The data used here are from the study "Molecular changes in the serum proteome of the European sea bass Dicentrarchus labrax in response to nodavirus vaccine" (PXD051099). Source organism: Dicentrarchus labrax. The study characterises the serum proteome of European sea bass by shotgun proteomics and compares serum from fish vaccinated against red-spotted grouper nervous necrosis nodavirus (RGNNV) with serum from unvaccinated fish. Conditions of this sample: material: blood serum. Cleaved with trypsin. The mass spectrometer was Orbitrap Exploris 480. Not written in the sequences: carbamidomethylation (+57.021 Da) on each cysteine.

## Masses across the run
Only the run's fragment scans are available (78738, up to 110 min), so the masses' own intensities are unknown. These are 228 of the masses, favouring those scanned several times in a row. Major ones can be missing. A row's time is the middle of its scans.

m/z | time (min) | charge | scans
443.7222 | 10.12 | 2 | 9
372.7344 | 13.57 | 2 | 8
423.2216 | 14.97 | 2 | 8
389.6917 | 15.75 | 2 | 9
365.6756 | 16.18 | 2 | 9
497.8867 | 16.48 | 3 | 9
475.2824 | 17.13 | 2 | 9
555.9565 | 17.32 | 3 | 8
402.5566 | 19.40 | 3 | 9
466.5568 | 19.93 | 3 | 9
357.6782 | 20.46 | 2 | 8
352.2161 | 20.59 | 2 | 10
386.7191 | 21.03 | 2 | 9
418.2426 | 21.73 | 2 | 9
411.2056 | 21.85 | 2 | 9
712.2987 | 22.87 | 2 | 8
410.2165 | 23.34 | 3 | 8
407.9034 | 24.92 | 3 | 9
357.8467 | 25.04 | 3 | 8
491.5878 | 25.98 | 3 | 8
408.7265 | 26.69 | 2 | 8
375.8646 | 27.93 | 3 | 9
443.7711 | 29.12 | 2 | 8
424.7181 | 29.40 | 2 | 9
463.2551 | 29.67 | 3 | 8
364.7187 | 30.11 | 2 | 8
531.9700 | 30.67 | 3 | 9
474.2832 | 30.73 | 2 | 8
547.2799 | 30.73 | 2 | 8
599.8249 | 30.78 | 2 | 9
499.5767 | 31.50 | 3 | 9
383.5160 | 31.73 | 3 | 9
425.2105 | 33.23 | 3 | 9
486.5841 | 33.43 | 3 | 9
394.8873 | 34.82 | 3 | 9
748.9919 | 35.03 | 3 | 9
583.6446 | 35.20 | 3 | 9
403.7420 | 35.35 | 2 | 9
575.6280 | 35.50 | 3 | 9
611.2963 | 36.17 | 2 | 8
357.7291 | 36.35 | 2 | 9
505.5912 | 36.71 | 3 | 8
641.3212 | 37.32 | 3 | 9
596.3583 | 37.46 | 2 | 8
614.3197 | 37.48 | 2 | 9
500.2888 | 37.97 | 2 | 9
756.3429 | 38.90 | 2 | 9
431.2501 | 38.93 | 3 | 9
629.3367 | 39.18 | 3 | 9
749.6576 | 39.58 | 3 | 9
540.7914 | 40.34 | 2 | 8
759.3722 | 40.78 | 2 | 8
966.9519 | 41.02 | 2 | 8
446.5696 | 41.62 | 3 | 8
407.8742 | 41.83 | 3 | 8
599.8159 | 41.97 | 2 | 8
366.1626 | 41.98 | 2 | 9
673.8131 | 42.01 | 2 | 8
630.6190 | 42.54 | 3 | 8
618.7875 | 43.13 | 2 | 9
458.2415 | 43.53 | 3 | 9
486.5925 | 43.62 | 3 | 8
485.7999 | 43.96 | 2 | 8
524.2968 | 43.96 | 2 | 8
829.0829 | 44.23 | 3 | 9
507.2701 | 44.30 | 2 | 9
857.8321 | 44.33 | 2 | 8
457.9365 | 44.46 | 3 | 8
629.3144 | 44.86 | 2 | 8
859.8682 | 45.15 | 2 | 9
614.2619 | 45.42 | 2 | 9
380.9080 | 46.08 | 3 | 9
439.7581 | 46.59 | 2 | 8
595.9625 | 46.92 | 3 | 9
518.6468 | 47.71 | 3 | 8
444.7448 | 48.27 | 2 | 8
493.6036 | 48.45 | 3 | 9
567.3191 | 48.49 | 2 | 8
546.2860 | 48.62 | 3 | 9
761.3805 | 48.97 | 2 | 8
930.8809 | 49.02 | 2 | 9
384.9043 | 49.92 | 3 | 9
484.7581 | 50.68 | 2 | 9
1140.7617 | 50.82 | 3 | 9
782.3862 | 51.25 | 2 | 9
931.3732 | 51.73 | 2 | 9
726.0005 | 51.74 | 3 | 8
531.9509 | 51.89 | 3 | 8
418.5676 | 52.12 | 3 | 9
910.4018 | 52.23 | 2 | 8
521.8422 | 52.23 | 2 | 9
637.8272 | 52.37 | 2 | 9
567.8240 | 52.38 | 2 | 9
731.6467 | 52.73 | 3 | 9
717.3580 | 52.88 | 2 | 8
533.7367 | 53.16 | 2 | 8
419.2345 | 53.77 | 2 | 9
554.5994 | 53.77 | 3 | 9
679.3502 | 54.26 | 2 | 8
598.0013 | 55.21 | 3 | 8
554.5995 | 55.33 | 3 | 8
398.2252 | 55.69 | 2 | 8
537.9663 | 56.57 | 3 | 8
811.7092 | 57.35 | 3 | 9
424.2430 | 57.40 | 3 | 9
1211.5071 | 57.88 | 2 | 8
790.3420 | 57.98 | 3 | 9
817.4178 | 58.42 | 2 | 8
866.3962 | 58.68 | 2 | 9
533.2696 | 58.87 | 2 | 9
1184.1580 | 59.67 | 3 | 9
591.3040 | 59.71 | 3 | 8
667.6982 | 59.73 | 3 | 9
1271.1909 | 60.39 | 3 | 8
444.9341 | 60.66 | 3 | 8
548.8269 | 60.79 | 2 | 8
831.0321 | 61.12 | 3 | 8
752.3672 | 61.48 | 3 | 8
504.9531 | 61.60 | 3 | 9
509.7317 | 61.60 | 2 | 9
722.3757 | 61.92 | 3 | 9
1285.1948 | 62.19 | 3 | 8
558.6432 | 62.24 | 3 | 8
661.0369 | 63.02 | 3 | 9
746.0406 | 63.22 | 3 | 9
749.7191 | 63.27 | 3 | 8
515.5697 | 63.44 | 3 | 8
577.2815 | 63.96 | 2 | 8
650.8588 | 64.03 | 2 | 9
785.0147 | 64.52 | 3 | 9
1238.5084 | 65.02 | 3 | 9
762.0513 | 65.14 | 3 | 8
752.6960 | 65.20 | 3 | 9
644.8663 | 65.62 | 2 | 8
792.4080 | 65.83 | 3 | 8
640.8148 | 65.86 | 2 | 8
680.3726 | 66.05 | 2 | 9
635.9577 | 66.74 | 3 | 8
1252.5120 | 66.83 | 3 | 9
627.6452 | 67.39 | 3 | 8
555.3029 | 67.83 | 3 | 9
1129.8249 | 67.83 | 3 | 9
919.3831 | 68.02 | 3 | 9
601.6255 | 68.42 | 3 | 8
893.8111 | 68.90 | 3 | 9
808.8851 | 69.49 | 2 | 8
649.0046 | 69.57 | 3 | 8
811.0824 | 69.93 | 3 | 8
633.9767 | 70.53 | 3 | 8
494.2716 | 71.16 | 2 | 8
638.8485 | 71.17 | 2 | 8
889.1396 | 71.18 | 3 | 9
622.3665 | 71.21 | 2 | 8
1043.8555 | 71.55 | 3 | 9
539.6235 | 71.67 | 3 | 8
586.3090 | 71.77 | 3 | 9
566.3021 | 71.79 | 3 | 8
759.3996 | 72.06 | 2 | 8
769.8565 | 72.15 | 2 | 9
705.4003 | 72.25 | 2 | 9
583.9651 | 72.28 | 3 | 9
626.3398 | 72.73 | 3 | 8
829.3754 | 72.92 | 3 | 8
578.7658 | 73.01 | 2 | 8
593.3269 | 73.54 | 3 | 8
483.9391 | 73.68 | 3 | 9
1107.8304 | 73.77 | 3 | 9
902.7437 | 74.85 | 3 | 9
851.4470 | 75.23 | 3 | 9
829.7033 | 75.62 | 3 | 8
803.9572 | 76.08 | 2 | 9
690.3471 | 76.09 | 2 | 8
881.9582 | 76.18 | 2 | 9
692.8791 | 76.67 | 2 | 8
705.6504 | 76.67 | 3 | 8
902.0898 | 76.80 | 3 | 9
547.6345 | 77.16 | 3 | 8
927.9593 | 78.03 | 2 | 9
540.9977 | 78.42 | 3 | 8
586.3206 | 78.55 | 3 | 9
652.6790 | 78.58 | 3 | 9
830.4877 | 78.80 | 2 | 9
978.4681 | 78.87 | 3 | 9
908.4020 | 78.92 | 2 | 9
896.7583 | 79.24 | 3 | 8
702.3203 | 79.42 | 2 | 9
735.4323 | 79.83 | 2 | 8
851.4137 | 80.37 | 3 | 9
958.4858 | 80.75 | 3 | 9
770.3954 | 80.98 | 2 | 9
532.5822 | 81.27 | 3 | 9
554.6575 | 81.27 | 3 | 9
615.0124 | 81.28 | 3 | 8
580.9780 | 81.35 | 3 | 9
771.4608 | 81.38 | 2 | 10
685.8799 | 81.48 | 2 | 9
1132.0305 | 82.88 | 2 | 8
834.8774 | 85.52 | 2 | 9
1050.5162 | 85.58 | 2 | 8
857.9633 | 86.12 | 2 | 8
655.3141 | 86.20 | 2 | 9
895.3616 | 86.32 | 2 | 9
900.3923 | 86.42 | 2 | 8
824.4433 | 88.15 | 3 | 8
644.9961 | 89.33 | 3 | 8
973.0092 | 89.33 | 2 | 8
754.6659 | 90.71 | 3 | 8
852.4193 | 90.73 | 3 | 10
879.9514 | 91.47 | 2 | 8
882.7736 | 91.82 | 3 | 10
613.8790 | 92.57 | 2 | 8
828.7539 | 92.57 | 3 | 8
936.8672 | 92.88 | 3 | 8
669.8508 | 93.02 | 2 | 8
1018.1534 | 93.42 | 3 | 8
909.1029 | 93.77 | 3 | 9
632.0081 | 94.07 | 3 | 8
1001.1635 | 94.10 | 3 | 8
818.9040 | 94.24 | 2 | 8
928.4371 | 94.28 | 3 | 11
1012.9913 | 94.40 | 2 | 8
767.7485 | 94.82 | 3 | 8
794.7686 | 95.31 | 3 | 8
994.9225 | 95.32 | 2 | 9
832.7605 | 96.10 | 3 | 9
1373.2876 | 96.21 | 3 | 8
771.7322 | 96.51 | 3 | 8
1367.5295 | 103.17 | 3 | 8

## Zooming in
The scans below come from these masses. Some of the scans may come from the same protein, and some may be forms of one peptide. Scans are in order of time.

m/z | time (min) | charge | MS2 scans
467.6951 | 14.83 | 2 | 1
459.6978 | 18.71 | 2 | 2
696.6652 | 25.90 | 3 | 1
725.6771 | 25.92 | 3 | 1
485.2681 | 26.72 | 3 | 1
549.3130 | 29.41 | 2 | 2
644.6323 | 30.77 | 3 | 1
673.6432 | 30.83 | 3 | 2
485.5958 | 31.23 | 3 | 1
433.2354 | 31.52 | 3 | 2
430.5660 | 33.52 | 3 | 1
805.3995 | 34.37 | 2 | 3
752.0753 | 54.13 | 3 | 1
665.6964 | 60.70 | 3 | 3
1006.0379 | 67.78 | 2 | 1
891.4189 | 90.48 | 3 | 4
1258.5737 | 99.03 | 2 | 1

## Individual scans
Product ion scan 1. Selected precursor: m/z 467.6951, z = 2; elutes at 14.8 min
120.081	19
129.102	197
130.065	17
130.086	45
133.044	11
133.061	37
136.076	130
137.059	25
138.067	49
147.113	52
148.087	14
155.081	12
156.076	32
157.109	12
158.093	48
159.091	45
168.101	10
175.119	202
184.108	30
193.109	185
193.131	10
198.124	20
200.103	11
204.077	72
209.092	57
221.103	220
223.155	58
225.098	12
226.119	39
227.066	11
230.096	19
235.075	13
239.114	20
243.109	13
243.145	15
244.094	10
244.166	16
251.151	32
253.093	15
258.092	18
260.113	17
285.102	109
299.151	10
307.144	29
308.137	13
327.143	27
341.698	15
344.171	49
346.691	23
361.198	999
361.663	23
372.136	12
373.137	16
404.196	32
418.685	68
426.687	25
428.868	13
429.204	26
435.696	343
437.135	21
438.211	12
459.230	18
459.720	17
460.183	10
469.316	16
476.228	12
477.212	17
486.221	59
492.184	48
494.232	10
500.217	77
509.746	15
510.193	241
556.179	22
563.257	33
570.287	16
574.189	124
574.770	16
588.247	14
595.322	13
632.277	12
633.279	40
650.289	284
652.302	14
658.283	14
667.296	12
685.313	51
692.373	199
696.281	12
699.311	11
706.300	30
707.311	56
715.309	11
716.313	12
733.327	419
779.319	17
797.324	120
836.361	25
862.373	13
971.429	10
Ranked matches: {"HM(+15.99)SSDWR": 0.99}
Assigned peaks: {"y1-H2O+": 157.11, "y1-NH3+": 158.09, "imm. W": 159.09, "y1+": 175.12, "b2-CH4SO+": 221.10, "b2+": 285.10, "b3-CH4SO+": 308.14, "y2-NH3+": 344.17, "y2+": 361.20, "b3+": 372.14, "precursor-CH4SO++": 435.70, "M(+15.99)SSD internal": 437.14, "y3+": 476.23, "b5-CH4SO+": 510.19, "b5-H2O+": 556.18, "y4+": 563.26, "b5+": 574.19, "y5-H2O+": 632.28, "y5+": 650.29, "y6-CH4SO+": 733.33, "y6-H2O+": 779.32, "y6+": 797.32}

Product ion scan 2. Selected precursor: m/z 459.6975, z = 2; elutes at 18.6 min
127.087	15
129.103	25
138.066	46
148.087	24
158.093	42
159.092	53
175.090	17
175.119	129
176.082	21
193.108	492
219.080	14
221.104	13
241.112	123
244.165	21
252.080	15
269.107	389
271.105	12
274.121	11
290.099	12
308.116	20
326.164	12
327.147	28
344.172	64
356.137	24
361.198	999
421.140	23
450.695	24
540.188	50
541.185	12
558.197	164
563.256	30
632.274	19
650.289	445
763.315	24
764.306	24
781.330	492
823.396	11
Against scan 1, the neutral mass is about 16.00 Da lighter. Recurring here: scan 1's y1+, y2+, y4+ and y5+. Shifted by that mass: that scan's b2+ to 269.11, b3+ to 356.14, b5+ to 558.20, y6+ to 781.33.
Ranked matches: {"HMSSDWR": 0.99}
Assigned peaks: {"y1-NH3+": 158.09, "imm. W": 159.09, "y1+": 175.12, "MS internal": 219.08, "a2+": 241.11, "b2+": 269.11, "SSD internal": 290.10, "y2-NH3+": 344.17, "b3+": 356.14, "y2+": 361.20, "MSSD internal": 421.14, "precursor-H2O++": 450.70, "b5-H2O+": 540.19, "b5+": 558.20, "y4+": 563.26, "y5-H2O+": 632.27, "y5+": 650.29, "y6-H2O+": 763.32, "y6-NH3+": 764.31, "y6+": 781.33}

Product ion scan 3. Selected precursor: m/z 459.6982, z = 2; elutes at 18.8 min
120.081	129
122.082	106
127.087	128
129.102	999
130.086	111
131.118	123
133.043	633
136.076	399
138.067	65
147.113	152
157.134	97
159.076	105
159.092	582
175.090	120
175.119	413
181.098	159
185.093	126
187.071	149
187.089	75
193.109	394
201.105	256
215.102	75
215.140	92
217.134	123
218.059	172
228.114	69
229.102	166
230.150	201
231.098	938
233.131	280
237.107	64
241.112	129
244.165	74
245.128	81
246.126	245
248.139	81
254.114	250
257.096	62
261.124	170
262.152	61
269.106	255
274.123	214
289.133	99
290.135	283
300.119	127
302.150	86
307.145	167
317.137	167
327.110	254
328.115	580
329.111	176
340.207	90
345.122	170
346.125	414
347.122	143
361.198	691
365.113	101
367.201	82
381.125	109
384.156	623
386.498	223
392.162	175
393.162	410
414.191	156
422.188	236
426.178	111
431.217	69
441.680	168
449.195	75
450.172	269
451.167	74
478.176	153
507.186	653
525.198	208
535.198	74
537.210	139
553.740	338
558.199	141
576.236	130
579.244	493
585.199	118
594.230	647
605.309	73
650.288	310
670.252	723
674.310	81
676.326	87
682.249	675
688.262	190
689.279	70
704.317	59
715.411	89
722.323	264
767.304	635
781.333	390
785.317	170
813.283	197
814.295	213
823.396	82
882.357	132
The same precursor as scan 2 and at about the same time. Shared peaks include that scan's b2+, b5+, y1+, y2+, y5+ and y6+.
Ranked matches: {"HMSSDWR": 0.90}
Assigned peaks: {"imm. W": 159.09, "y1+": 175.12, "a2+": 241.11, "b2+": 269.11, "y5-NH3++": 317.14, "y2+": 361.20, "b5+": 558.20, "y5+": 650.29, "y6+": 781.33}

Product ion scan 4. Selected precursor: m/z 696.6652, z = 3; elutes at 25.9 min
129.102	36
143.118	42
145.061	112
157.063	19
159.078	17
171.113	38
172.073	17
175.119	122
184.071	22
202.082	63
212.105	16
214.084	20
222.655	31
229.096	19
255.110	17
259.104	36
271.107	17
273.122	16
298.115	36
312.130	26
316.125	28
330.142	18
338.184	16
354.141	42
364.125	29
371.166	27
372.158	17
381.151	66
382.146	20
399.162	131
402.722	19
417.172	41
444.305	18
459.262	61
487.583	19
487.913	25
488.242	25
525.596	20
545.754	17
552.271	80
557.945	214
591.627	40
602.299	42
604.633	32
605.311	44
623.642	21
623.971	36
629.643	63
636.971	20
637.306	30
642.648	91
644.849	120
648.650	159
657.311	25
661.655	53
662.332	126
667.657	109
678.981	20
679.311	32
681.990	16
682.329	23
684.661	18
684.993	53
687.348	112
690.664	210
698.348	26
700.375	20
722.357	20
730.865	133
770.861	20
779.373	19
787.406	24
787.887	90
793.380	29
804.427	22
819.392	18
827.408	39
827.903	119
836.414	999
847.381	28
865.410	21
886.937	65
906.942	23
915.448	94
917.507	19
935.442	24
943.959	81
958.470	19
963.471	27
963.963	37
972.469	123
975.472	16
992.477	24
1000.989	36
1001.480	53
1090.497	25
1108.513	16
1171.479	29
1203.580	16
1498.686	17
Ranked matches: {"SGGGGTPNHNYELSGSELRR": 0.99}
Assigned peaks: {"b2+": 145.06, "GGG internal": 172.07, "y1+": 175.12, "b3-H2O+": 184.07, "b3+": 202.08, "PN internal": 212.11, "y3++": 222.66, "b4+": 259.10, "GGGT internal": 273.12, "b5-H2O+": 298.12, "b5+": 316.13, "b6-H2O+": 399.16, "y7++": 402.72, "b6+": 417.17, "y3+": 444.31, "y8++": 459.26, "y10++": 605.31, "y17+++": 629.64, "y18+++": 648.65, "y11++": 662.33, "y19+++": 667.66, "precursor-H2O+++": 690.66, "y6-NH3+": 700.38, "y12-NH3++": 722.36, "y12++": 730.87, "y13-NH3++": 779.37, "y7-NH3+": 787.41, "y13++": 787.89, "y7+": 804.43, "y14-H2O++": 827.41, "y14-NH3++": 827.90, "y14++": 836.41, "y15++": 886.94, "y16-NH3++": 906.94, "y16++": 915.45, "y17-NH3++": 935.44, "y17++": 943.96, "y18-H2O++": 963.47, "y18-NH3++": 963.96, "y18++": 972.47, "y19++": 1000.99, "b12+": 1171.48}

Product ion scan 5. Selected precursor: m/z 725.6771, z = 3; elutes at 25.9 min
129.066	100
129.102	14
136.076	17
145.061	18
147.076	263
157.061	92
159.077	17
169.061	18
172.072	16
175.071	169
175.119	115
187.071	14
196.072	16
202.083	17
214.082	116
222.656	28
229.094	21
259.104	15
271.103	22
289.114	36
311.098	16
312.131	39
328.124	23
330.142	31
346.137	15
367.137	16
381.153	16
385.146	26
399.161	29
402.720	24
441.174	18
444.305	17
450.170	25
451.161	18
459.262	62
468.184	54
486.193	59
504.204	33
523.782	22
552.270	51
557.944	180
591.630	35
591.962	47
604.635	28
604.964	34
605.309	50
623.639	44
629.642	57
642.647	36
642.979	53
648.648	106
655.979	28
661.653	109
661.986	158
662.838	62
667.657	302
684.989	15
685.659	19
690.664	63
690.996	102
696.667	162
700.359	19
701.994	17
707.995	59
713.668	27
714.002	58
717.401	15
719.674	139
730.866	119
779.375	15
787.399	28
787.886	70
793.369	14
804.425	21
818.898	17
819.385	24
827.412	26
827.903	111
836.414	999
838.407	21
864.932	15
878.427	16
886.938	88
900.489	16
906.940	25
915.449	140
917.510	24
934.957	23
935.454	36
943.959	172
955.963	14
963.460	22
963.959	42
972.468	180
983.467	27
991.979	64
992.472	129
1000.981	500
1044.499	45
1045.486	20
Compared with scan 4, this peptide measures about 87.04 Da heavier. Shared peaks include scan 4's y14++, y15++, y16++, y17++, y18++, y18+++, y19++ and y19+++. Shifted by that mass: that scan's b3+ to 289.11 (b4+ here), b4+ to 346.14 (b5+ here), b6+ to 504.20 (b7+ here).
Ranked matches: {"SSGGGGTPNHNYELSGSELRR": 0.99}
Assigned peaks: {"imm. Y": 136.08, "SG internal": 145.06, "a2+": 147.08, "b2-H2O+": 157.06, "GT internal": 159.08, "GGG internal": 172.07, "b2+": 175.07, "y1+": 175.12, "SGG internal": 202.08, "b3-H2O+": 214.08, "y3++": 222.66, "GGGG internal": 229.09, "SGGG internal": 259.10, "b4-H2O+": 271.10, "b4+": 289.11, "b5-H2O+": 328.12, "b5+": 346.14, "b6-H2O+": 385.15, "y7++": 402.72, "y3+": 444.31, "y8++": 459.26, "b7-H2O+": 486.19, "b7+": 504.20, "y9++": 523.78, "y10++": 605.31, "y18+++": 648.65, "y19+++": 667.66, "y20+++": 696.67, "y6+": 717.40, "precursor-H2O+++": 719.67, "y12++": 730.87, "y13-NH3++": 779.38, "y7-NH3+": 787.40, "y13++": 787.89, "y7+": 804.43, "y14-H2O++": 827.41, "y14-NH3++": 827.90, "y14++": 836.41, "y15-NH3++": 878.43, "y15++": 886.94, "y8-NH3+": 900.49, "y16-NH3++": 906.94, "y16++": 915.45, "y8+": 917.51, "y17-H2O++": 934.96, "y17-NH3++": 935.45, "y17++": 943.96, "y18-H2O++": 963.46, "y18-NH3++": 963.96, "y18++": 972.47, "y19-H2O++": 991.98, "y19-NH3++": 992.47, "y19++": 1000.98, "y20++": 1044.50}

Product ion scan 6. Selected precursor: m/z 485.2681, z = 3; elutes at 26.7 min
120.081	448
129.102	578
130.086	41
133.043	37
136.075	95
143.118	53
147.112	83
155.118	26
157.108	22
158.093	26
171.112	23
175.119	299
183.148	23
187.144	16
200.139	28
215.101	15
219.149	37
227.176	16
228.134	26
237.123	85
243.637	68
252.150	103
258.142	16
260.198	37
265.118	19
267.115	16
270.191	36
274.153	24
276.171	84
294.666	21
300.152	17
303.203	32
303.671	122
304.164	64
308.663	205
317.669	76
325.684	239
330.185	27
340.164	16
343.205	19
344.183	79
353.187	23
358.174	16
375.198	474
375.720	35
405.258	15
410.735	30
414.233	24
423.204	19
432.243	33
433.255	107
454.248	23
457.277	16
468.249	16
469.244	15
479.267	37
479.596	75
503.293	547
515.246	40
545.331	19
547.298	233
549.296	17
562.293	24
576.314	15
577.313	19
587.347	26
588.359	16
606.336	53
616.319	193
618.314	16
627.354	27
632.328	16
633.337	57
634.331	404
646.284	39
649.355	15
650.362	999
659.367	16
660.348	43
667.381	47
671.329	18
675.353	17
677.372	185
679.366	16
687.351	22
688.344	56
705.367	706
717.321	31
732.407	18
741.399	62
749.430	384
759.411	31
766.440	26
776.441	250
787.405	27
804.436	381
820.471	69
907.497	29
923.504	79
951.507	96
Ranked matches: {"RLYNSAVFKAER": 0.99}
Assigned peaks: {"imm. F": 120.08, "imm. Y": 136.08, "AV-CO internal": 143.12, "y1-H2O+": 157.11, "y1-NH3+": 158.09, "AV internal": 171.11, "y1+": 175.12, "KA internal": 200.14, "y4-NH3++": 243.64, "y4++": 252.15, "SAV internal": 258.14, "b2+": 270.19, "b4++": 274.15, "FK internal": 276.17, "y2+": 304.16, "b5-H2O++": 308.66, "b5++": 317.67, "y5++": 325.68, "b6-H2O++": 344.18, "b6++": 353.19, "y3-NH3+": 358.17, "y3+": 375.20, "a3+": 405.26, "y7++": 410.74, "b3+": 433.26, "precursor-H2O+++": 479.27, "precursor-NH3+++": 479.60, "y4+": 503.29, "b4+": 547.30, "a5+": 606.34, "b5-H2O+": 616.32, "y5-NH3+": 633.34, "b5+": 634.33, "y11++": 649.36, "y5+": 650.36, "a6+": 677.37, "b6-H2O+": 687.35, "b6-NH3+": 688.34, "b6+": 705.37, "y6-NH3+": 732.41, "y6+": 749.43, "a7+": 776.44, "b7-NH3+": 787.41, "b7+": 804.44, "y7+": 820.47, "y8+": 907.50, "a8+": 923.50, "b8+": 951.51}
Likely co-fragmented peptide: KVDAAM(+15.99)CNIEGVK (3+, m/z 484.24): y1+ 147.11, y3+ 303.20, b4+ 414.23, y4+ 432.24, y5+ 545.33, y6+ 659.37

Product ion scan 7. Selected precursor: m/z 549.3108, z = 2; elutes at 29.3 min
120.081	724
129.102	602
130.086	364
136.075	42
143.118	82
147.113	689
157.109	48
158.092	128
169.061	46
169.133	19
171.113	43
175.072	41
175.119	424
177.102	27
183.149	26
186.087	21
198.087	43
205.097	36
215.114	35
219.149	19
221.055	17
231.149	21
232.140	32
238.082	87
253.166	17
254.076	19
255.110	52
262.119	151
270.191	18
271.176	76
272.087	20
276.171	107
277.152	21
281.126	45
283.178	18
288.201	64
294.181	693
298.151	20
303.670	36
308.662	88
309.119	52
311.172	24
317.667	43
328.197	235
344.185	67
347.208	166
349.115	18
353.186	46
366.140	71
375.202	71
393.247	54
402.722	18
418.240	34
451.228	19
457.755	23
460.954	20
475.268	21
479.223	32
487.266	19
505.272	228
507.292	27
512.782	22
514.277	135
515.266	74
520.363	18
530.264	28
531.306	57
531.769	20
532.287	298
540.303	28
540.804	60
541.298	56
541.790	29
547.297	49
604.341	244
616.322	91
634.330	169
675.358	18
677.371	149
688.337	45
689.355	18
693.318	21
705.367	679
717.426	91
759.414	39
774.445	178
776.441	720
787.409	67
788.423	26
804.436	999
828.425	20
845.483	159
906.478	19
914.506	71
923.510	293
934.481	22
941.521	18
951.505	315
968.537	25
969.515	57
Compared with scan 6, this peptide measures about 356.18 Da lighter. Recurring here: scan 6's b2+, b4+, b5+, b5++, b6+, b6++, b7+ and b8+. Moved by the same mass: that scan's y4+ to 147.11 (y1+ here), y5+ to 294.18 (y2+ here), y6+ to 393.25 (y3+ here).
Ranked matches: {"RLYNSAVFK": 0.99}
Assigned peaks: {"imm. F": 120.08, "y1-H2O+": 129.10, "y1-NH3+": 130.09, "imm. Y": 136.08, "AV-CO internal": 143.12, "y1+": 147.11, "AV internal": 171.11, "b2-NH3+": 253.17, "b2+": 270.19, "y2-H2O+": 276.17, "y2-NH3+": 277.15, "y2+": 294.18, "b5-H2O++": 308.66, "b5++": 317.67, "b6-H2O++": 344.19, "b6++": 353.19, "y3+": 393.25, "b7++": 402.72, "precursor-H2O++": 540.30, "b4+": 547.30, "b5-H2O+": 616.32, "b5+": 634.33, "a6+": 677.37, "b6-NH3+": 688.34, "b6+": 705.37, "a7+": 776.44, "b7-NH3+": 787.41, "b7+": 804.44, "y7+": 828.43, "a8+": 923.51, "b8-NH3+": 934.48, "b8+": 951.51}

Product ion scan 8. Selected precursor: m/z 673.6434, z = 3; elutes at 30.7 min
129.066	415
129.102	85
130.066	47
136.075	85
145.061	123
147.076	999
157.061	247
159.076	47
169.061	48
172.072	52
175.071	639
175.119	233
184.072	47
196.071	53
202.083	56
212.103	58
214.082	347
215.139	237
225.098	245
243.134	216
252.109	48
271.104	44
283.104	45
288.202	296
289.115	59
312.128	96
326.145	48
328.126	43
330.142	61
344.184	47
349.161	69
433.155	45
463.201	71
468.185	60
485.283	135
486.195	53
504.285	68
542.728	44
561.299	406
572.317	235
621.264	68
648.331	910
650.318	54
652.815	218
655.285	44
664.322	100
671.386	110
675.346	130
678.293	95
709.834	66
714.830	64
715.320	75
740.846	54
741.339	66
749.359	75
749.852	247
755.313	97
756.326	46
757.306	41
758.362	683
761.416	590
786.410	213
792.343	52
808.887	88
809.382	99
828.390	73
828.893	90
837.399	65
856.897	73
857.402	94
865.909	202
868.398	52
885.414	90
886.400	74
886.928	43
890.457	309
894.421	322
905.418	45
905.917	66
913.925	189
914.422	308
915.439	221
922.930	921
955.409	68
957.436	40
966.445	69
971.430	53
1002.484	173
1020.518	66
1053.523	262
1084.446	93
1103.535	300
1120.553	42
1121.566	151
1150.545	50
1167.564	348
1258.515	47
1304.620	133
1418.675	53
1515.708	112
Against scan 5, the neutral mass is about 156.10 Da lighter. Shared peaks include scan 5's b2+, b4+ and y1+. Moved by the same mass, divided by the ion's charge: scan 5's y3+ to 288.20 (y2+ here), y6+ to 561.30 (y5+ here), y7+ to 648.33 (y6+ here), y8+ to 761.42 (y7+ here), y12++ to 652.82 (y11++ here).
Ranked matches: {"SSGGGGTPNHNYELSGSELR": 0.99}
Assigned peaks: {"imm. Y": 136.08, "SG internal": 145.06, "a2+": 147.08, "b2-H2O+": 157.06, "GT internal": 159.08, "GGG internal": 172.07, "b2+": 175.07, "y1+": 175.12, "SGG-H2O internal": 184.07, "SGG internal": 202.08, "PN internal": 212.10, "b3-H2O+": 214.08, "EL-CO internal": 215.14, "EL internal": 243.13, "NH internal": 252.11, "b4-H2O+": 271.10, "y2+": 288.20, "b4+": 289.12, "b5-H2O+": 328.13, "PNH internal": 349.16, "PNHN internal": 463.20, "b7-H2O+": 486.20, "y5+": 561.30, "y6+": 648.33, "y11++": 652.82, "y12++": 709.83, "y13-H2O++": 749.36, "y13-NH3++": 749.85, "PNHNYE internal": 755.31, "y13++": 758.36, "y7+": 761.42, "y14++": 808.89, "y14++ iso1": 809.38, "y15-H2O++": 828.39, "y15-H2O++ iso1": 828.89, "y15++": 837.40, "y16-H2O++": 856.90, "y16-NH3++": 857.40, "y16++": 865.91, "y17-H2O++": 885.41, "y8+": 890.46, "y17++": 894.42, "y18-H2O++": 913.93, "y18-NH3++": 914.42, "y18++": 922.93, "y19-H2O++": 957.44, "y19++": 966.45, "y9+": 1053.52, "y10-NH3+": 1150.55, "y10+": 1167.56, "b13+": 1258.52, "y11+": 1304.62, "y12+": 1418.68, "y13+": 1515.71}

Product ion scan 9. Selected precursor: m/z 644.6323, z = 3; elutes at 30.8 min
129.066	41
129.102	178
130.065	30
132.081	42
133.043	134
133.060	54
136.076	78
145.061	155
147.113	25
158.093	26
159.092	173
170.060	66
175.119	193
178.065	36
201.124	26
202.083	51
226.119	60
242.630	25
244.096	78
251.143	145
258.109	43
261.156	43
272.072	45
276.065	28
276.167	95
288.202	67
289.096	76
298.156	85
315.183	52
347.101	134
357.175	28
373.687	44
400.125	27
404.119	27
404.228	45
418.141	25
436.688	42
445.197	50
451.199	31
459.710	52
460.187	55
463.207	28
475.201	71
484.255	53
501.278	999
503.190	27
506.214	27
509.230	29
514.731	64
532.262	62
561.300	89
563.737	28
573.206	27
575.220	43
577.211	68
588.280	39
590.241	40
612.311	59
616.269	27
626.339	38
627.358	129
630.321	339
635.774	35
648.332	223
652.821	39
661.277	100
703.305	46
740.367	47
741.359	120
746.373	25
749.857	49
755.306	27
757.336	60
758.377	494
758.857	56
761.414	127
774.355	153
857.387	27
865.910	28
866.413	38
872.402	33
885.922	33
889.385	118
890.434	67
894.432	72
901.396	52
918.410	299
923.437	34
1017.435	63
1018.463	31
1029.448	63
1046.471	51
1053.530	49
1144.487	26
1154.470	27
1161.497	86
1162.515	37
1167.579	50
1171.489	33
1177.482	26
Against scan 8, this peptide measures about 87.03 Da lighter. Recurring here: that scan's y6+, y7+, y9+, y10+, y11++, y13++, y16++ and y17++. Moved by the same mass: that scan's b4+ to 202.08 (b3+ here), b13+ to 1171.49 (b12+ here).
Ranked matches: {"SGGGGTPNHNYELSGSELR": 0.99}
Assigned peaks: {"imm. Y": 136.08, "b2+": 145.06, "y1-NH3+": 158.09, "y1+": 175.12, "b3+": 202.08, "y2+": 288.20, "PNHN internal": 463.21, "y5+": 561.30, "y6-H2O+": 630.32, "y6+": 648.33, "y11++": 652.82, "y13-NH3++": 749.86, "y13++": 758.38, "y7+": 761.41, "y16-NH3++": 857.39, "y16++": 865.91, "y16++ iso1": 866.41, "y17-NH3++": 885.92, "y17++": 894.43, "y9+": 1053.53, "b12-NH3+": 1154.47, "y10+": 1167.58, "b12+": 1171.49}

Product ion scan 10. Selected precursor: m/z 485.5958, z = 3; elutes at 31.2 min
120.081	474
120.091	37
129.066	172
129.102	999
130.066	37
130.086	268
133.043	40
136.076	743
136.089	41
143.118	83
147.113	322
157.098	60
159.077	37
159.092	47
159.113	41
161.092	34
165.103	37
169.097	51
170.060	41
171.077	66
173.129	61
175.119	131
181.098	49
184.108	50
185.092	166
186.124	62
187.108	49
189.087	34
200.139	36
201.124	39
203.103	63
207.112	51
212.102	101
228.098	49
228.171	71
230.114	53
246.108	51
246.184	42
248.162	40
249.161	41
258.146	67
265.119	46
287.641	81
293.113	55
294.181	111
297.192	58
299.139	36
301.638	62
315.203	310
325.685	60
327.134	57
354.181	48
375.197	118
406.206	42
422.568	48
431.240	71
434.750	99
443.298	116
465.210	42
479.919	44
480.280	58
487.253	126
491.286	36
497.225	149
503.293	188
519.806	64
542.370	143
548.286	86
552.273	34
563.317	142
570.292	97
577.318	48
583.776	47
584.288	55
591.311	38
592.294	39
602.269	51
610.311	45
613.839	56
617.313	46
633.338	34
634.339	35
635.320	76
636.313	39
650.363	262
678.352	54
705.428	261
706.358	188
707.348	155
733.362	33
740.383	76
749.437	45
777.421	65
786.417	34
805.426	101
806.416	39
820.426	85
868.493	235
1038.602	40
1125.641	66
Against scan 6, the neutral mass is about 0.98 Da heavier. Recurring here: that scan's y1+, y3+, y4+, y5+, y5++ and y6+. Moved by the same mass: scan 6's b4+ to 548.29, b5+ to 635.32, b6+ to 706.36, b7+ to 805.43.
Ranked matches: {"RLYN(+0.98)SAVFKAER": 0.95}
Assigned peaks: {"imm. F": 120.08, "imm. Y": 136.08, "y1+": 175.12, "SAV internal": 258.15, "y5++": 325.69, "y3+": 375.20, "precursor-NH3+++": 479.92, "y4+": 503.29, "b4+": 548.29, "y10-H2O++": 584.29, "b5-H2O+": 617.31, "y5-NH3+": 633.34, "b5+": 635.32, "y5+": 650.36, "b6+": 706.36, "y6+": 749.44, "b7+": 805.43}

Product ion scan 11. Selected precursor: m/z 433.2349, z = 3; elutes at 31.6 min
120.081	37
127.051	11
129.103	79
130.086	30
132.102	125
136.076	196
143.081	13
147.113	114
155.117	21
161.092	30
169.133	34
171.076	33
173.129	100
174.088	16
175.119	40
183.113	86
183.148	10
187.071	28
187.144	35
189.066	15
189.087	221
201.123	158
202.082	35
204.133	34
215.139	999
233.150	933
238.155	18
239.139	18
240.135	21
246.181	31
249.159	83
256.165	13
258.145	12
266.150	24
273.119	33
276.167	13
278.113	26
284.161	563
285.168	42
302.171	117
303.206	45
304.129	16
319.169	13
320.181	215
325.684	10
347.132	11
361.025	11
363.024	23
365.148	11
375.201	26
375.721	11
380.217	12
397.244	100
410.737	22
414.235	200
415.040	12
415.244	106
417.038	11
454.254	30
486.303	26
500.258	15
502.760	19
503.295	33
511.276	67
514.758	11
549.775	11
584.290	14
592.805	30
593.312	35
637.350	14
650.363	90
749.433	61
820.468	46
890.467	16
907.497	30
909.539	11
Against scan 6, the neutral mass is about 156.10 Da lighter. Shared peaks include that scan's y3+, y4+, y5+, y5++, y6+, y7+, y7++ and y8+.
Ranked matches: {"LYNSAVFKAER": 0.90}
Assigned peaks: {"imm. F": 120.08, "imm. Y": 136.08, "y1+": 175.12, "a2+": 249.16, "y5++": 325.68, "y3+": 375.20, "y7++": 410.74, "y8++": 454.25, "y9-NH3++": 502.76, "y4+": 503.30, "y9++": 511.28, "y10-NH3++": 584.29, "y10++": 592.81, "y10++ iso1": 593.31, "y5+": 650.36, "y6+": 749.43, "y7+": 820.47, "y8-NH3+": 890.47, "y8+": 907.50}

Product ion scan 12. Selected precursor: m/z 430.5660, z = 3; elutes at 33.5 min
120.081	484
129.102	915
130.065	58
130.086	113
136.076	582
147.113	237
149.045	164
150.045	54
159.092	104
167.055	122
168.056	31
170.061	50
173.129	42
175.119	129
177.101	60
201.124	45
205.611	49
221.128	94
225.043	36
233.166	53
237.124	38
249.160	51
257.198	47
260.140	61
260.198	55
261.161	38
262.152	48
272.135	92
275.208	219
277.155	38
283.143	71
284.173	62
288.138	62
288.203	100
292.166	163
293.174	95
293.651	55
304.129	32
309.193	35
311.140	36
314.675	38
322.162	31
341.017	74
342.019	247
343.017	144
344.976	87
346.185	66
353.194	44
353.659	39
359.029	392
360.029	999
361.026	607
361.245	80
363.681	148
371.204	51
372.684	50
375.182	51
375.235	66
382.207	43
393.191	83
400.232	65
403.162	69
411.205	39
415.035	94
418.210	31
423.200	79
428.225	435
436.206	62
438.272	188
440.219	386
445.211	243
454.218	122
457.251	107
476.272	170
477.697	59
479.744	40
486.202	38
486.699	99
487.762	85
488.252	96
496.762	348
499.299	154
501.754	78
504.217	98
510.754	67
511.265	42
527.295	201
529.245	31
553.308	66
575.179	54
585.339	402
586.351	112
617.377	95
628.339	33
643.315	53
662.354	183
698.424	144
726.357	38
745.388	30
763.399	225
Ranked matches: no reliable match

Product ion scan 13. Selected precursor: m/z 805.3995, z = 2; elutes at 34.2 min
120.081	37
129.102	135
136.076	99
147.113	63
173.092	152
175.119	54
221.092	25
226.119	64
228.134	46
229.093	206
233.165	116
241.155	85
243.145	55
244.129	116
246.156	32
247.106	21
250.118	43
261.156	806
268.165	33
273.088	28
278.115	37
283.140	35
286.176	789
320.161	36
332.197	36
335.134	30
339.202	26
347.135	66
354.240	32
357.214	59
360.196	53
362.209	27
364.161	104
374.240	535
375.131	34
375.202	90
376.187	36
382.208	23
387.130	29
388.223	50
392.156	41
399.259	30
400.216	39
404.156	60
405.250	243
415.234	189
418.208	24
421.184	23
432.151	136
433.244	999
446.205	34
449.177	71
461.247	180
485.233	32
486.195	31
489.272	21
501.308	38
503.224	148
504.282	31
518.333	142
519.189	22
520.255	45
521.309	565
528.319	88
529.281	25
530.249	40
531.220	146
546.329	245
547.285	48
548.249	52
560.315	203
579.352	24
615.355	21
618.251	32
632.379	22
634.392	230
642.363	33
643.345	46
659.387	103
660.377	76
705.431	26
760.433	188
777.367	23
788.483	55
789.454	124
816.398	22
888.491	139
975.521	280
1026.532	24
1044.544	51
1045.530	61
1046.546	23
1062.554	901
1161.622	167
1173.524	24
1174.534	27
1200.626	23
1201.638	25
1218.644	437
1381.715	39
Ranked matches: {"GGNYGVSSQTVVTNAR": 0.99}
Assigned peaks: {"imm. Y": 136.08, "y1+": 175.12, "GVS-H2O internal": 226.12, "b3+": 229.09, "GVS internal": 244.13, "y2+": 246.16, "YGV internal": 320.16, "GNY internal": 335.13, "y3+": 360.20, "a4+": 364.16, "b4-NH3+": 375.13, "b4+": 392.16, "a5+": 421.18, "b5-NH3+": 432.15, "b5+": 449.18, "y4+": 461.25, "a6+": 520.26, "b6-NH3+": 531.22, "b6+": 548.25, "y5+": 560.32, "b7-NH3+": 618.25, "y6-NH3+": 642.36, "y6+": 659.39, "y7+": 760.43, "y8+": 888.49, "y9+": 975.52, "y10-H2O+": 1044.54, "y10-NH3+": 1045.53, "y10+": 1062.55, "y11+": 1161.62, "y12-H2O+": 1200.63, "y12-H2O+ iso1": 1201.64, "y12+": 1218.64, "y13+": 1381.72}

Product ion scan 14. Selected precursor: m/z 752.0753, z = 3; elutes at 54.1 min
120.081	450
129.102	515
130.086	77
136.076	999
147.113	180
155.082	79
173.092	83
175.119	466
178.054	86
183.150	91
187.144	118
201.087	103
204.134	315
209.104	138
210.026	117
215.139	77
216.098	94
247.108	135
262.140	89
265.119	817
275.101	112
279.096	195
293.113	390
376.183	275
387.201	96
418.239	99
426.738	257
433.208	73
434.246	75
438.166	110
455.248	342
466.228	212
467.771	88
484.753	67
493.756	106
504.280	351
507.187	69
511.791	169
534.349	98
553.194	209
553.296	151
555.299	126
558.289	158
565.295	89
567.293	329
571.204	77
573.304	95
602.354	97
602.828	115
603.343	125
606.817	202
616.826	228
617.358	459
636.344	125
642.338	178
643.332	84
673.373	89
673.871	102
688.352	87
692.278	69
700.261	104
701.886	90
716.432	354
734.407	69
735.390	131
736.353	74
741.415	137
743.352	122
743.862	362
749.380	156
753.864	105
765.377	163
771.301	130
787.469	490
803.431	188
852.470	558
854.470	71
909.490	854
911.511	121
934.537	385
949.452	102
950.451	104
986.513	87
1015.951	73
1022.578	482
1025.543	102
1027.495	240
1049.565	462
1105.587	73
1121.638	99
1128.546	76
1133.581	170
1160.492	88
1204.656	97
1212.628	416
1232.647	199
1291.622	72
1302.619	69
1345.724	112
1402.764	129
Ranked matches: {"MKRPLDGTSFVLGPLSHSGVR": 0.99}
Assigned peaks: {"imm. F": 120.08, "y1+": 175.12, "y4+": 418.24, "y8++": 426.74, "y9++": 455.25, "b9-H2O++": 484.75, "b9++": 493.76, "y10++": 511.79, "y5+": 555.30, "b10-H2O++": 558.29, "b10++": 567.29, "b11++": 616.83, "y6+": 642.34, "b12++": 673.37, "b12++ iso1": 673.87, "b13++": 701.89, "b6+": 741.42, "y8+": 852.47, "y9+": 909.49, "b9+": 986.51, "y10+": 1022.58, "a10+": 1105.59, "y11+": 1121.64, "b10+": 1133.58, "a11+": 1204.66, "b11+": 1232.65, "b12+": 1345.72, "b13+": 1402.76}

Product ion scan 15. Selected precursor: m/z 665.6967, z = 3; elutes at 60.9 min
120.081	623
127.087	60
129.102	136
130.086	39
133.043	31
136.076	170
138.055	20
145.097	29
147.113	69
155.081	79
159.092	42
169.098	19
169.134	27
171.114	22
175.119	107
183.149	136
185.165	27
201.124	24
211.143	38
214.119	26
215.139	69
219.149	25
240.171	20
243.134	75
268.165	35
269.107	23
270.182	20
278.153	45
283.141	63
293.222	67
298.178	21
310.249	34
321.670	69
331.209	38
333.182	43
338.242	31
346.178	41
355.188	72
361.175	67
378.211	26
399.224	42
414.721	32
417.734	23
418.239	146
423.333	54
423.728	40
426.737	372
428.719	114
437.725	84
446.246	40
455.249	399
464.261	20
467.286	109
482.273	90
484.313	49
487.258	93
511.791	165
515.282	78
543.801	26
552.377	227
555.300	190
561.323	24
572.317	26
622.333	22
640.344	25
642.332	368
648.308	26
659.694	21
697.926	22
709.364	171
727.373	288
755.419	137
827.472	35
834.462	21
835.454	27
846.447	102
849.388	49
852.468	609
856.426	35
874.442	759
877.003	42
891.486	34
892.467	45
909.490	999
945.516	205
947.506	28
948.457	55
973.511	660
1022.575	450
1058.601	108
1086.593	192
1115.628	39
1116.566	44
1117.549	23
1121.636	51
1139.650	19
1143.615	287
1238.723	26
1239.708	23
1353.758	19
Against scan 14, the neutral mass is about 259.14 Da lighter. The peaks in common include scan 14's y6+, y8+, y8++, y9+, y9++, y10+, y10++ and y11+. Shifted by that mass, divided by the ion's charge: scan 14's b6+ to 482.27 (b4+ here), b9+ to 727.37 (b7+ here), b10+ to 874.44 (b8+ here), b10++ to 437.73 (b8++ here), b11+ to 973.51 (b9+ here).
Ranked matches: {"RPLDGTSFVLGPLSHSGVR": 0.99}
Assigned peaks: {"imm. F": 120.08, "GP-CO internal": 127.09, "GP internal": 155.08, "LG internal": 171.11, "y1+": 175.12, "PL-CO internal": 183.15, "LS internal": 201.12, "PL internal": 211.14, "LGP internal": 268.17, "VLG internal": 270.18, "y5++": 278.15, "PLS internal": 298.18, "y6++": 321.67, "y3+": 331.21, "b7-H2O++": 355.19, "y7++": 378.21, "y8-H2O++": 417.73, "y4+": 418.24, "y8++": 426.74, "b8-H2O++": 428.72, "b8++": 437.73, "y9-H2O++": 446.25, "y9++": 455.25, "b4-H2O+": 464.26, "b4+": 482.27, "b9++": 487.26, "y10++": 511.79, "b10++": 543.80, "y5+": 555.30, "y11++": 561.32, "b11++": 572.32, "b6-H2O+": 622.33, "b6+": 640.34, "y6+": 642.33, "precursor-H2O+++": 659.69, "b7-H2O+": 709.36, "b7+": 727.37, "y7+": 755.42, "y8-H2O+": 834.46, "a8+": 846.45, "y8+": 852.47, "b8-H2O+": 856.43, "b8+": 874.44, "y9-H2O+": 891.49, "y9-NH3+": 892.47, "y9+": 909.49, "a9+": 945.52, "b9+": 973.51, "y10+": 1022.58, "a10+": 1058.60, "b10+": 1086.59, "a11+": 1115.63, "y11+": 1121.64, "b11+": 1143.62, "b13+": 1353.76}

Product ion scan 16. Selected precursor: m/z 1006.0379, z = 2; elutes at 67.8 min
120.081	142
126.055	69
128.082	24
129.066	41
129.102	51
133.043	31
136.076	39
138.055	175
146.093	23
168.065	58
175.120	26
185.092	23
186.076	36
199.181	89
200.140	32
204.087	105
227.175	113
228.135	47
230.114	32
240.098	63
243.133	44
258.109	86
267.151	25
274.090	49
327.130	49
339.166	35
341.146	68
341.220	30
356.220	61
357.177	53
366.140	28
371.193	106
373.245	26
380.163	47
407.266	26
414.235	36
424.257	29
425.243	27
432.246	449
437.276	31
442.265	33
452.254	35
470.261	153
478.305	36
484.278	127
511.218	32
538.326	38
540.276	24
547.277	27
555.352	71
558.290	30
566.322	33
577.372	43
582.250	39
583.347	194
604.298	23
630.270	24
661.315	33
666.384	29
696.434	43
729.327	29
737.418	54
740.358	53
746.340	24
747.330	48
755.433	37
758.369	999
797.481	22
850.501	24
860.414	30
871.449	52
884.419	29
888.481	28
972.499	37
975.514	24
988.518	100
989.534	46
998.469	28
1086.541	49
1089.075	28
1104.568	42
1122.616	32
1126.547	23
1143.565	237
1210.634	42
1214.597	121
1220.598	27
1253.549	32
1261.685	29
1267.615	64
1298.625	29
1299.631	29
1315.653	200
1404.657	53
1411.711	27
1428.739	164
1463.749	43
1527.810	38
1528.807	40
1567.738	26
Ranked matches: {"ILEQVITAGNTIPGGDPSTK": 0.75, "something else": 0.25}
Assigned peaks: {"AG internal": 129.07, "y1-H2O+": 129.10, "PS internal": 185.09, "a2+": 199.18, "QV-CO internal": 200.14, "b2+": 227.18, "QV internal": 228.14, "TAG internal": 230.11, "EQ-H2O internal": 240.10, "LE internal": 243.13, "EQ internal": 258.11, "PGGD internal": 327.13, "EQV-H2O internal": 339.17, "QVI internal": 341.22, "b3+": 356.22, "EQV internal": 357.18, "LEQ internal": 371.19, "y4-H2O+": 414.24, "y4+": 432.25, "QVIT internal": 442.27, "LEQV internal": 470.26, "b4+": 484.28, "PGGDPS internal": 511.22, "y5+": 547.28, "a5+": 555.35, "b5-NH3+": 566.32, "b5+": 583.35, "y6+": 604.30, "y7+": 661.32, "b6+": 696.43, "y8-H2O+": 740.36, "y8+": 758.37, "b7+": 797.48, "b8-H2O+": 850.50, "y9+": 871.45, "y10+": 972.50, "y11+": 1086.54, "b11-H2O+": 1122.62, "y12-NH3+": 1126.55, "y12+": 1143.57, "y13+": 1214.60, "y14-NH3+": 1298.63, "y14-NH3+ iso1": 1299.63, "y14+": 1315.65, "y15-NH3+": 1411.71, "y15+": 1428.74, "y16+": 1527.81, "y16+ iso1": 1528.81}

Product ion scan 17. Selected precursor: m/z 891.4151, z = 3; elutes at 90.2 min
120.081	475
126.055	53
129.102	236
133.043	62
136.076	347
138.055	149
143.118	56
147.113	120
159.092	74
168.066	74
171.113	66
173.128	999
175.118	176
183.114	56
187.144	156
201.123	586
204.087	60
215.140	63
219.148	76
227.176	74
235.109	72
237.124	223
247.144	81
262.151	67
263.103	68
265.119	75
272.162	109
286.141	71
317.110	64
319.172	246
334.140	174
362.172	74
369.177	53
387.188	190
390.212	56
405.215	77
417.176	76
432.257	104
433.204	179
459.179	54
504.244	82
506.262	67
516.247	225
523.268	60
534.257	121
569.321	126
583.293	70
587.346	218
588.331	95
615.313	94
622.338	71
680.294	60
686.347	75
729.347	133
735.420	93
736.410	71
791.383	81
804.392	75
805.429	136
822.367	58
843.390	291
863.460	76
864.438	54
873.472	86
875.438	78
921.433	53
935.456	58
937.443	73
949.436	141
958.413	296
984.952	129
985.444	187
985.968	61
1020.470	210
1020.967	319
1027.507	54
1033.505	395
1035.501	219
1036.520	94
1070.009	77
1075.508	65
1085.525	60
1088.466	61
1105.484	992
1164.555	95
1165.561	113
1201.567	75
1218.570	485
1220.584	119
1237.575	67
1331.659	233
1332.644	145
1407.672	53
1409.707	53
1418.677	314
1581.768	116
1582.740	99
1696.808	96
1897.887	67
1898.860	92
Ranked matches: {"TVADFVAAGGSDYSLIFDNCHLGSR": 0.99}
Assigned peaks: {"imm. F": 120.08, "imm. C(cam)": 133.04, "imm. Y": 136.08, "VA-CO internal": 143.12, "VA internal": 171.11, "a2+": 173.13, "y1+": 175.12, "b2-H2O+": 183.11, "b2+": 201.12, "FV-CO internal": 219.15, "LI internal": 227.18, "DF-CO internal": 235.11, "FV internal": 247.14, "y2+": 262.15, "DF internal": 263.10, "b3+": 272.16, "VAD internal": 286.14, "GGSD internal": 317.11, "y3+": 319.17, "ADF internal": 334.14, "DFV internal": 362.17, "b4-H2O+": 369.18, "b4+": 387.19, "y4+": 432.26, "a5+": 506.26, "b5-H2O+": 516.25, "b5+": 534.26, "y5+": 569.32, "b6-H2O+": 615.31, "b7-H2O+": 686.35, "y6+": 729.35, "y13++": 791.38, "y7+": 843.39, "y17++": 949.44, "y8+": 958.41, "y18++": 984.95, "y19++": 1020.47, "y19++ iso1": 1020.97, "y20++": 1070.01, "y9-NH3+": 1088.47, "y9+": 1105.48, "y10+": 1218.57, "y11+": 1331.66, "y12+": 1418.68, "y13+": 1581.77, "y14+": 1696.81, "y17+": 1897.89}

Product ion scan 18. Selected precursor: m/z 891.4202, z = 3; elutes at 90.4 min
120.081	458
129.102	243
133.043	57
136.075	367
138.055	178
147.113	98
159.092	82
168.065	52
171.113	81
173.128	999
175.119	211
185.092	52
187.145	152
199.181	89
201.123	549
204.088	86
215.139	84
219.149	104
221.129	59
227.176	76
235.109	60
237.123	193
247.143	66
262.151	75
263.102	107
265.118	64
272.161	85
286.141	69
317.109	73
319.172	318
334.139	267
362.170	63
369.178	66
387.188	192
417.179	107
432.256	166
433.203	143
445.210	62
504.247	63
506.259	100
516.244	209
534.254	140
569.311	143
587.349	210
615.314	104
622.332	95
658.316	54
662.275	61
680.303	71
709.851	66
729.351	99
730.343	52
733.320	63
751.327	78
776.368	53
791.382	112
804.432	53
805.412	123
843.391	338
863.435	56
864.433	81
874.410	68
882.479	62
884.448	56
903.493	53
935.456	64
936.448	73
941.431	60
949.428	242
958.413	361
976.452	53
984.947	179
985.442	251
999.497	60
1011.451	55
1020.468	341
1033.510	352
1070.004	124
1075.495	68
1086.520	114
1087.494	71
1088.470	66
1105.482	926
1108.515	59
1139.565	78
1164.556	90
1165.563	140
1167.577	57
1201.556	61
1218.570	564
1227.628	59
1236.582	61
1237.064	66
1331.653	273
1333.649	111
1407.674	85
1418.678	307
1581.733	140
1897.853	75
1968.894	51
The same precursor as scan 17 and at about the same time. Shared peaks include that scan's y11+, y12+, y13++, y17+, y17++, y18++, y19++ and y20++.
Ranked matches: {"TVADFVAAGGSDYSLIFDNCHLGSR": 0.99}
Assigned peaks: {"imm. F": 120.08, "imm. C(cam)": 133.04, "imm. Y": 136.08, "VA internal": 171.11, "a2+": 173.13, "y1+": 175.12, "LI-CO internal": 199.18, "b2+": 201.12, "FV-CO internal": 219.15, "LI internal": 227.18, "DF-CO internal": 235.11, "FV internal": 247.14, "y2+": 262.15, "DF internal": 263.10, "b3+": 272.16, "VAD internal": 286.14, "GGSD internal": 317.11, "y3+": 319.17, "ADF internal": 334.14, "DFV internal": 362.17, "b4-H2O+": 369.18, "b4+": 387.19, "y4+": 432.26, "a5+": 506.26, "b5-H2O+": 516.24, "b5+": 534.25, "y5+": 569.31, "b6-H2O+": 615.31, "y12++": 709.85, "y6+": 729.35, "y13++": 791.38, "y7+": 843.39, "y17++": 949.43, "y8+": 958.41, "y18++": 984.95, "y18++ iso1": 985.44, "y19-H2O++": 1011.45, "y19++": 1020.47, "y20++": 1070.00, "y9-NH3+": 1088.47, "y9+": 1105.48, "y10-NH3+": 1201.56, "y10+": 1218.57, "y23++": 1236.58, "y11+": 1331.65, "y12+": 1418.68, "y13+": 1581.73, "y17+": 1897.85, "y18+": 1968.89}

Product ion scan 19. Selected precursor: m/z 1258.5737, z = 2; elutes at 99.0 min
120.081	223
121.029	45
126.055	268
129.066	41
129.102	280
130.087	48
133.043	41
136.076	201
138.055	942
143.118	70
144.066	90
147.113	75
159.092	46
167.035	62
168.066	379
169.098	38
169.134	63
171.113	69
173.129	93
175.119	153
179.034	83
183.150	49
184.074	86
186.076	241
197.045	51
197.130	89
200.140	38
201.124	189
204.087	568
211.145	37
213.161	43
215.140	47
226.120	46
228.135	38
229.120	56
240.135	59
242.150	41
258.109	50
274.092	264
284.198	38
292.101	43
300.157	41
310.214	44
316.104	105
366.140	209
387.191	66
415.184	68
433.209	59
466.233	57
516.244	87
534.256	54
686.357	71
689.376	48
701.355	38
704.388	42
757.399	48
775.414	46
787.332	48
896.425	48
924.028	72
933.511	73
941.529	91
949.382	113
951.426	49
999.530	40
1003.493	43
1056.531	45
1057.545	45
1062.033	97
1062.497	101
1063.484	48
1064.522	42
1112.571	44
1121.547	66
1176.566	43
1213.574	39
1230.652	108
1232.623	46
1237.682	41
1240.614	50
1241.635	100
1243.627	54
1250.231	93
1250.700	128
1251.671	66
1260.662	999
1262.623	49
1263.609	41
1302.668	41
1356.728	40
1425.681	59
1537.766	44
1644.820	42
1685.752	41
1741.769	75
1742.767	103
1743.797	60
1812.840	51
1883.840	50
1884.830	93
Against scan 17, the neutral mass is about 156.09 Da lighter. Shared peaks include scan 17's b2+, b4+ and b5+. Shifted by that mass: scan 17's y9+ to 949.38 (y8+ here), y10+ to 1062.50 (y9+ here), y13+ to 1425.68 (y12+ here), y17+ to 1741.77 (y16+ here).
Ranked matches: {"TVADFVAAGGSDYSLIFDNCHLGS": 0.70, "something else": 0.30}
Assigned peaks: {"imm. F": 120.08, "imm. C(cam)": 133.04, "imm. Y": 136.08, "a2+": 173.13, "b2+": 201.12, "b4+": 387.19, "b5-H2O+": 516.24, "b5+": 534.26, "b7-H2O+": 686.36, "b8-H2O+": 757.40, "b8+": 775.41, "y8+": 949.38, "y9+": 1062.50, "y12+": 1425.68, "y16+": 1741.77, "y16+ iso1": 1742.77, "y18+": 1883.84, "y18+ iso1": 1884.83}

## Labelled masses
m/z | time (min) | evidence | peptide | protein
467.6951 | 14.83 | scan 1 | HM(+15.99)SSDWR | Uncharacterized protein (A0A8C4DQW5)
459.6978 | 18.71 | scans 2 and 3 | HMSSDWR | Uncharacterized protein (A0A8C4DQW5)
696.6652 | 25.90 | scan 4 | SGGGGTPNHNYELSGSELRR | Uncharacterized protein (A0A8C4DQW5)
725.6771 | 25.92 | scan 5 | SSGGGGTPNHNYELSGSELRR | Uncharacterized protein (A0A8C4DQW5)
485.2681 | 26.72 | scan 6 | RLYNSAVFKAER | Uncharacterized protein (A0A8C4DQW5)
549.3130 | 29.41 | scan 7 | RLYNSAVFK | Uncharacterized protein (A0A8C4DQW5)
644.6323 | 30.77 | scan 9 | SGGGGTPNHNYELSGSELR | Uncharacterized protein (A0A8C4DQW5)
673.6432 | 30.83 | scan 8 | SSGGGGTPNHNYELSGSELR | Uncharacterized protein (A0A8C4DQW5)
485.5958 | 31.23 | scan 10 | RLYN(+0.98)SAVFKAER | Uncharacterized protein (A0A8C4DQW5)
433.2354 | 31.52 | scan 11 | LYNSAVFKAER | Uncharacterized protein (A0A8C4DQW5)
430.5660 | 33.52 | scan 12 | unknown | -
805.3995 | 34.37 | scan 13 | GGNYGVSSQTVVTNAR | Uncharacterized protein (A0A8C4DQW5)
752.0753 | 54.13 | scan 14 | MKRPLDGTSFVLGPLSHSGVR | Uncharacterized protein (A0A8C4DQW5)
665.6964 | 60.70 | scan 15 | RPLDGTSFVLGPLSHSGVR | Uncharacterized protein (A0A8C4DQW5)
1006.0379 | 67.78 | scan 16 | ILEQVITAGNTIPGGDPSTK (uncertain) | -
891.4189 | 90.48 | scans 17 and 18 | TVADFVAAGGSDYSLIFDNCHLGSR | Uncharacterized protein (A0A8C4DQW5)
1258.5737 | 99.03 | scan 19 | TVADFVAAGGSDYSLIFDNCHLGS (uncertain) | Uncharacterized protein (A0A8C4DQW5), if the peptide is right

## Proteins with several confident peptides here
- Scans 1, 2, 3, 4, 5, 6, 7, 8, 9, 10, 11, 13, 14, 15, 17 and 18: 12 peptides of Uncharacterized protein (LOC127362983, A0A8C4DQW5). These scans cover residues 23-75, 89-111 and 123-147 of its 152 residues. Scan 19 may belong here too.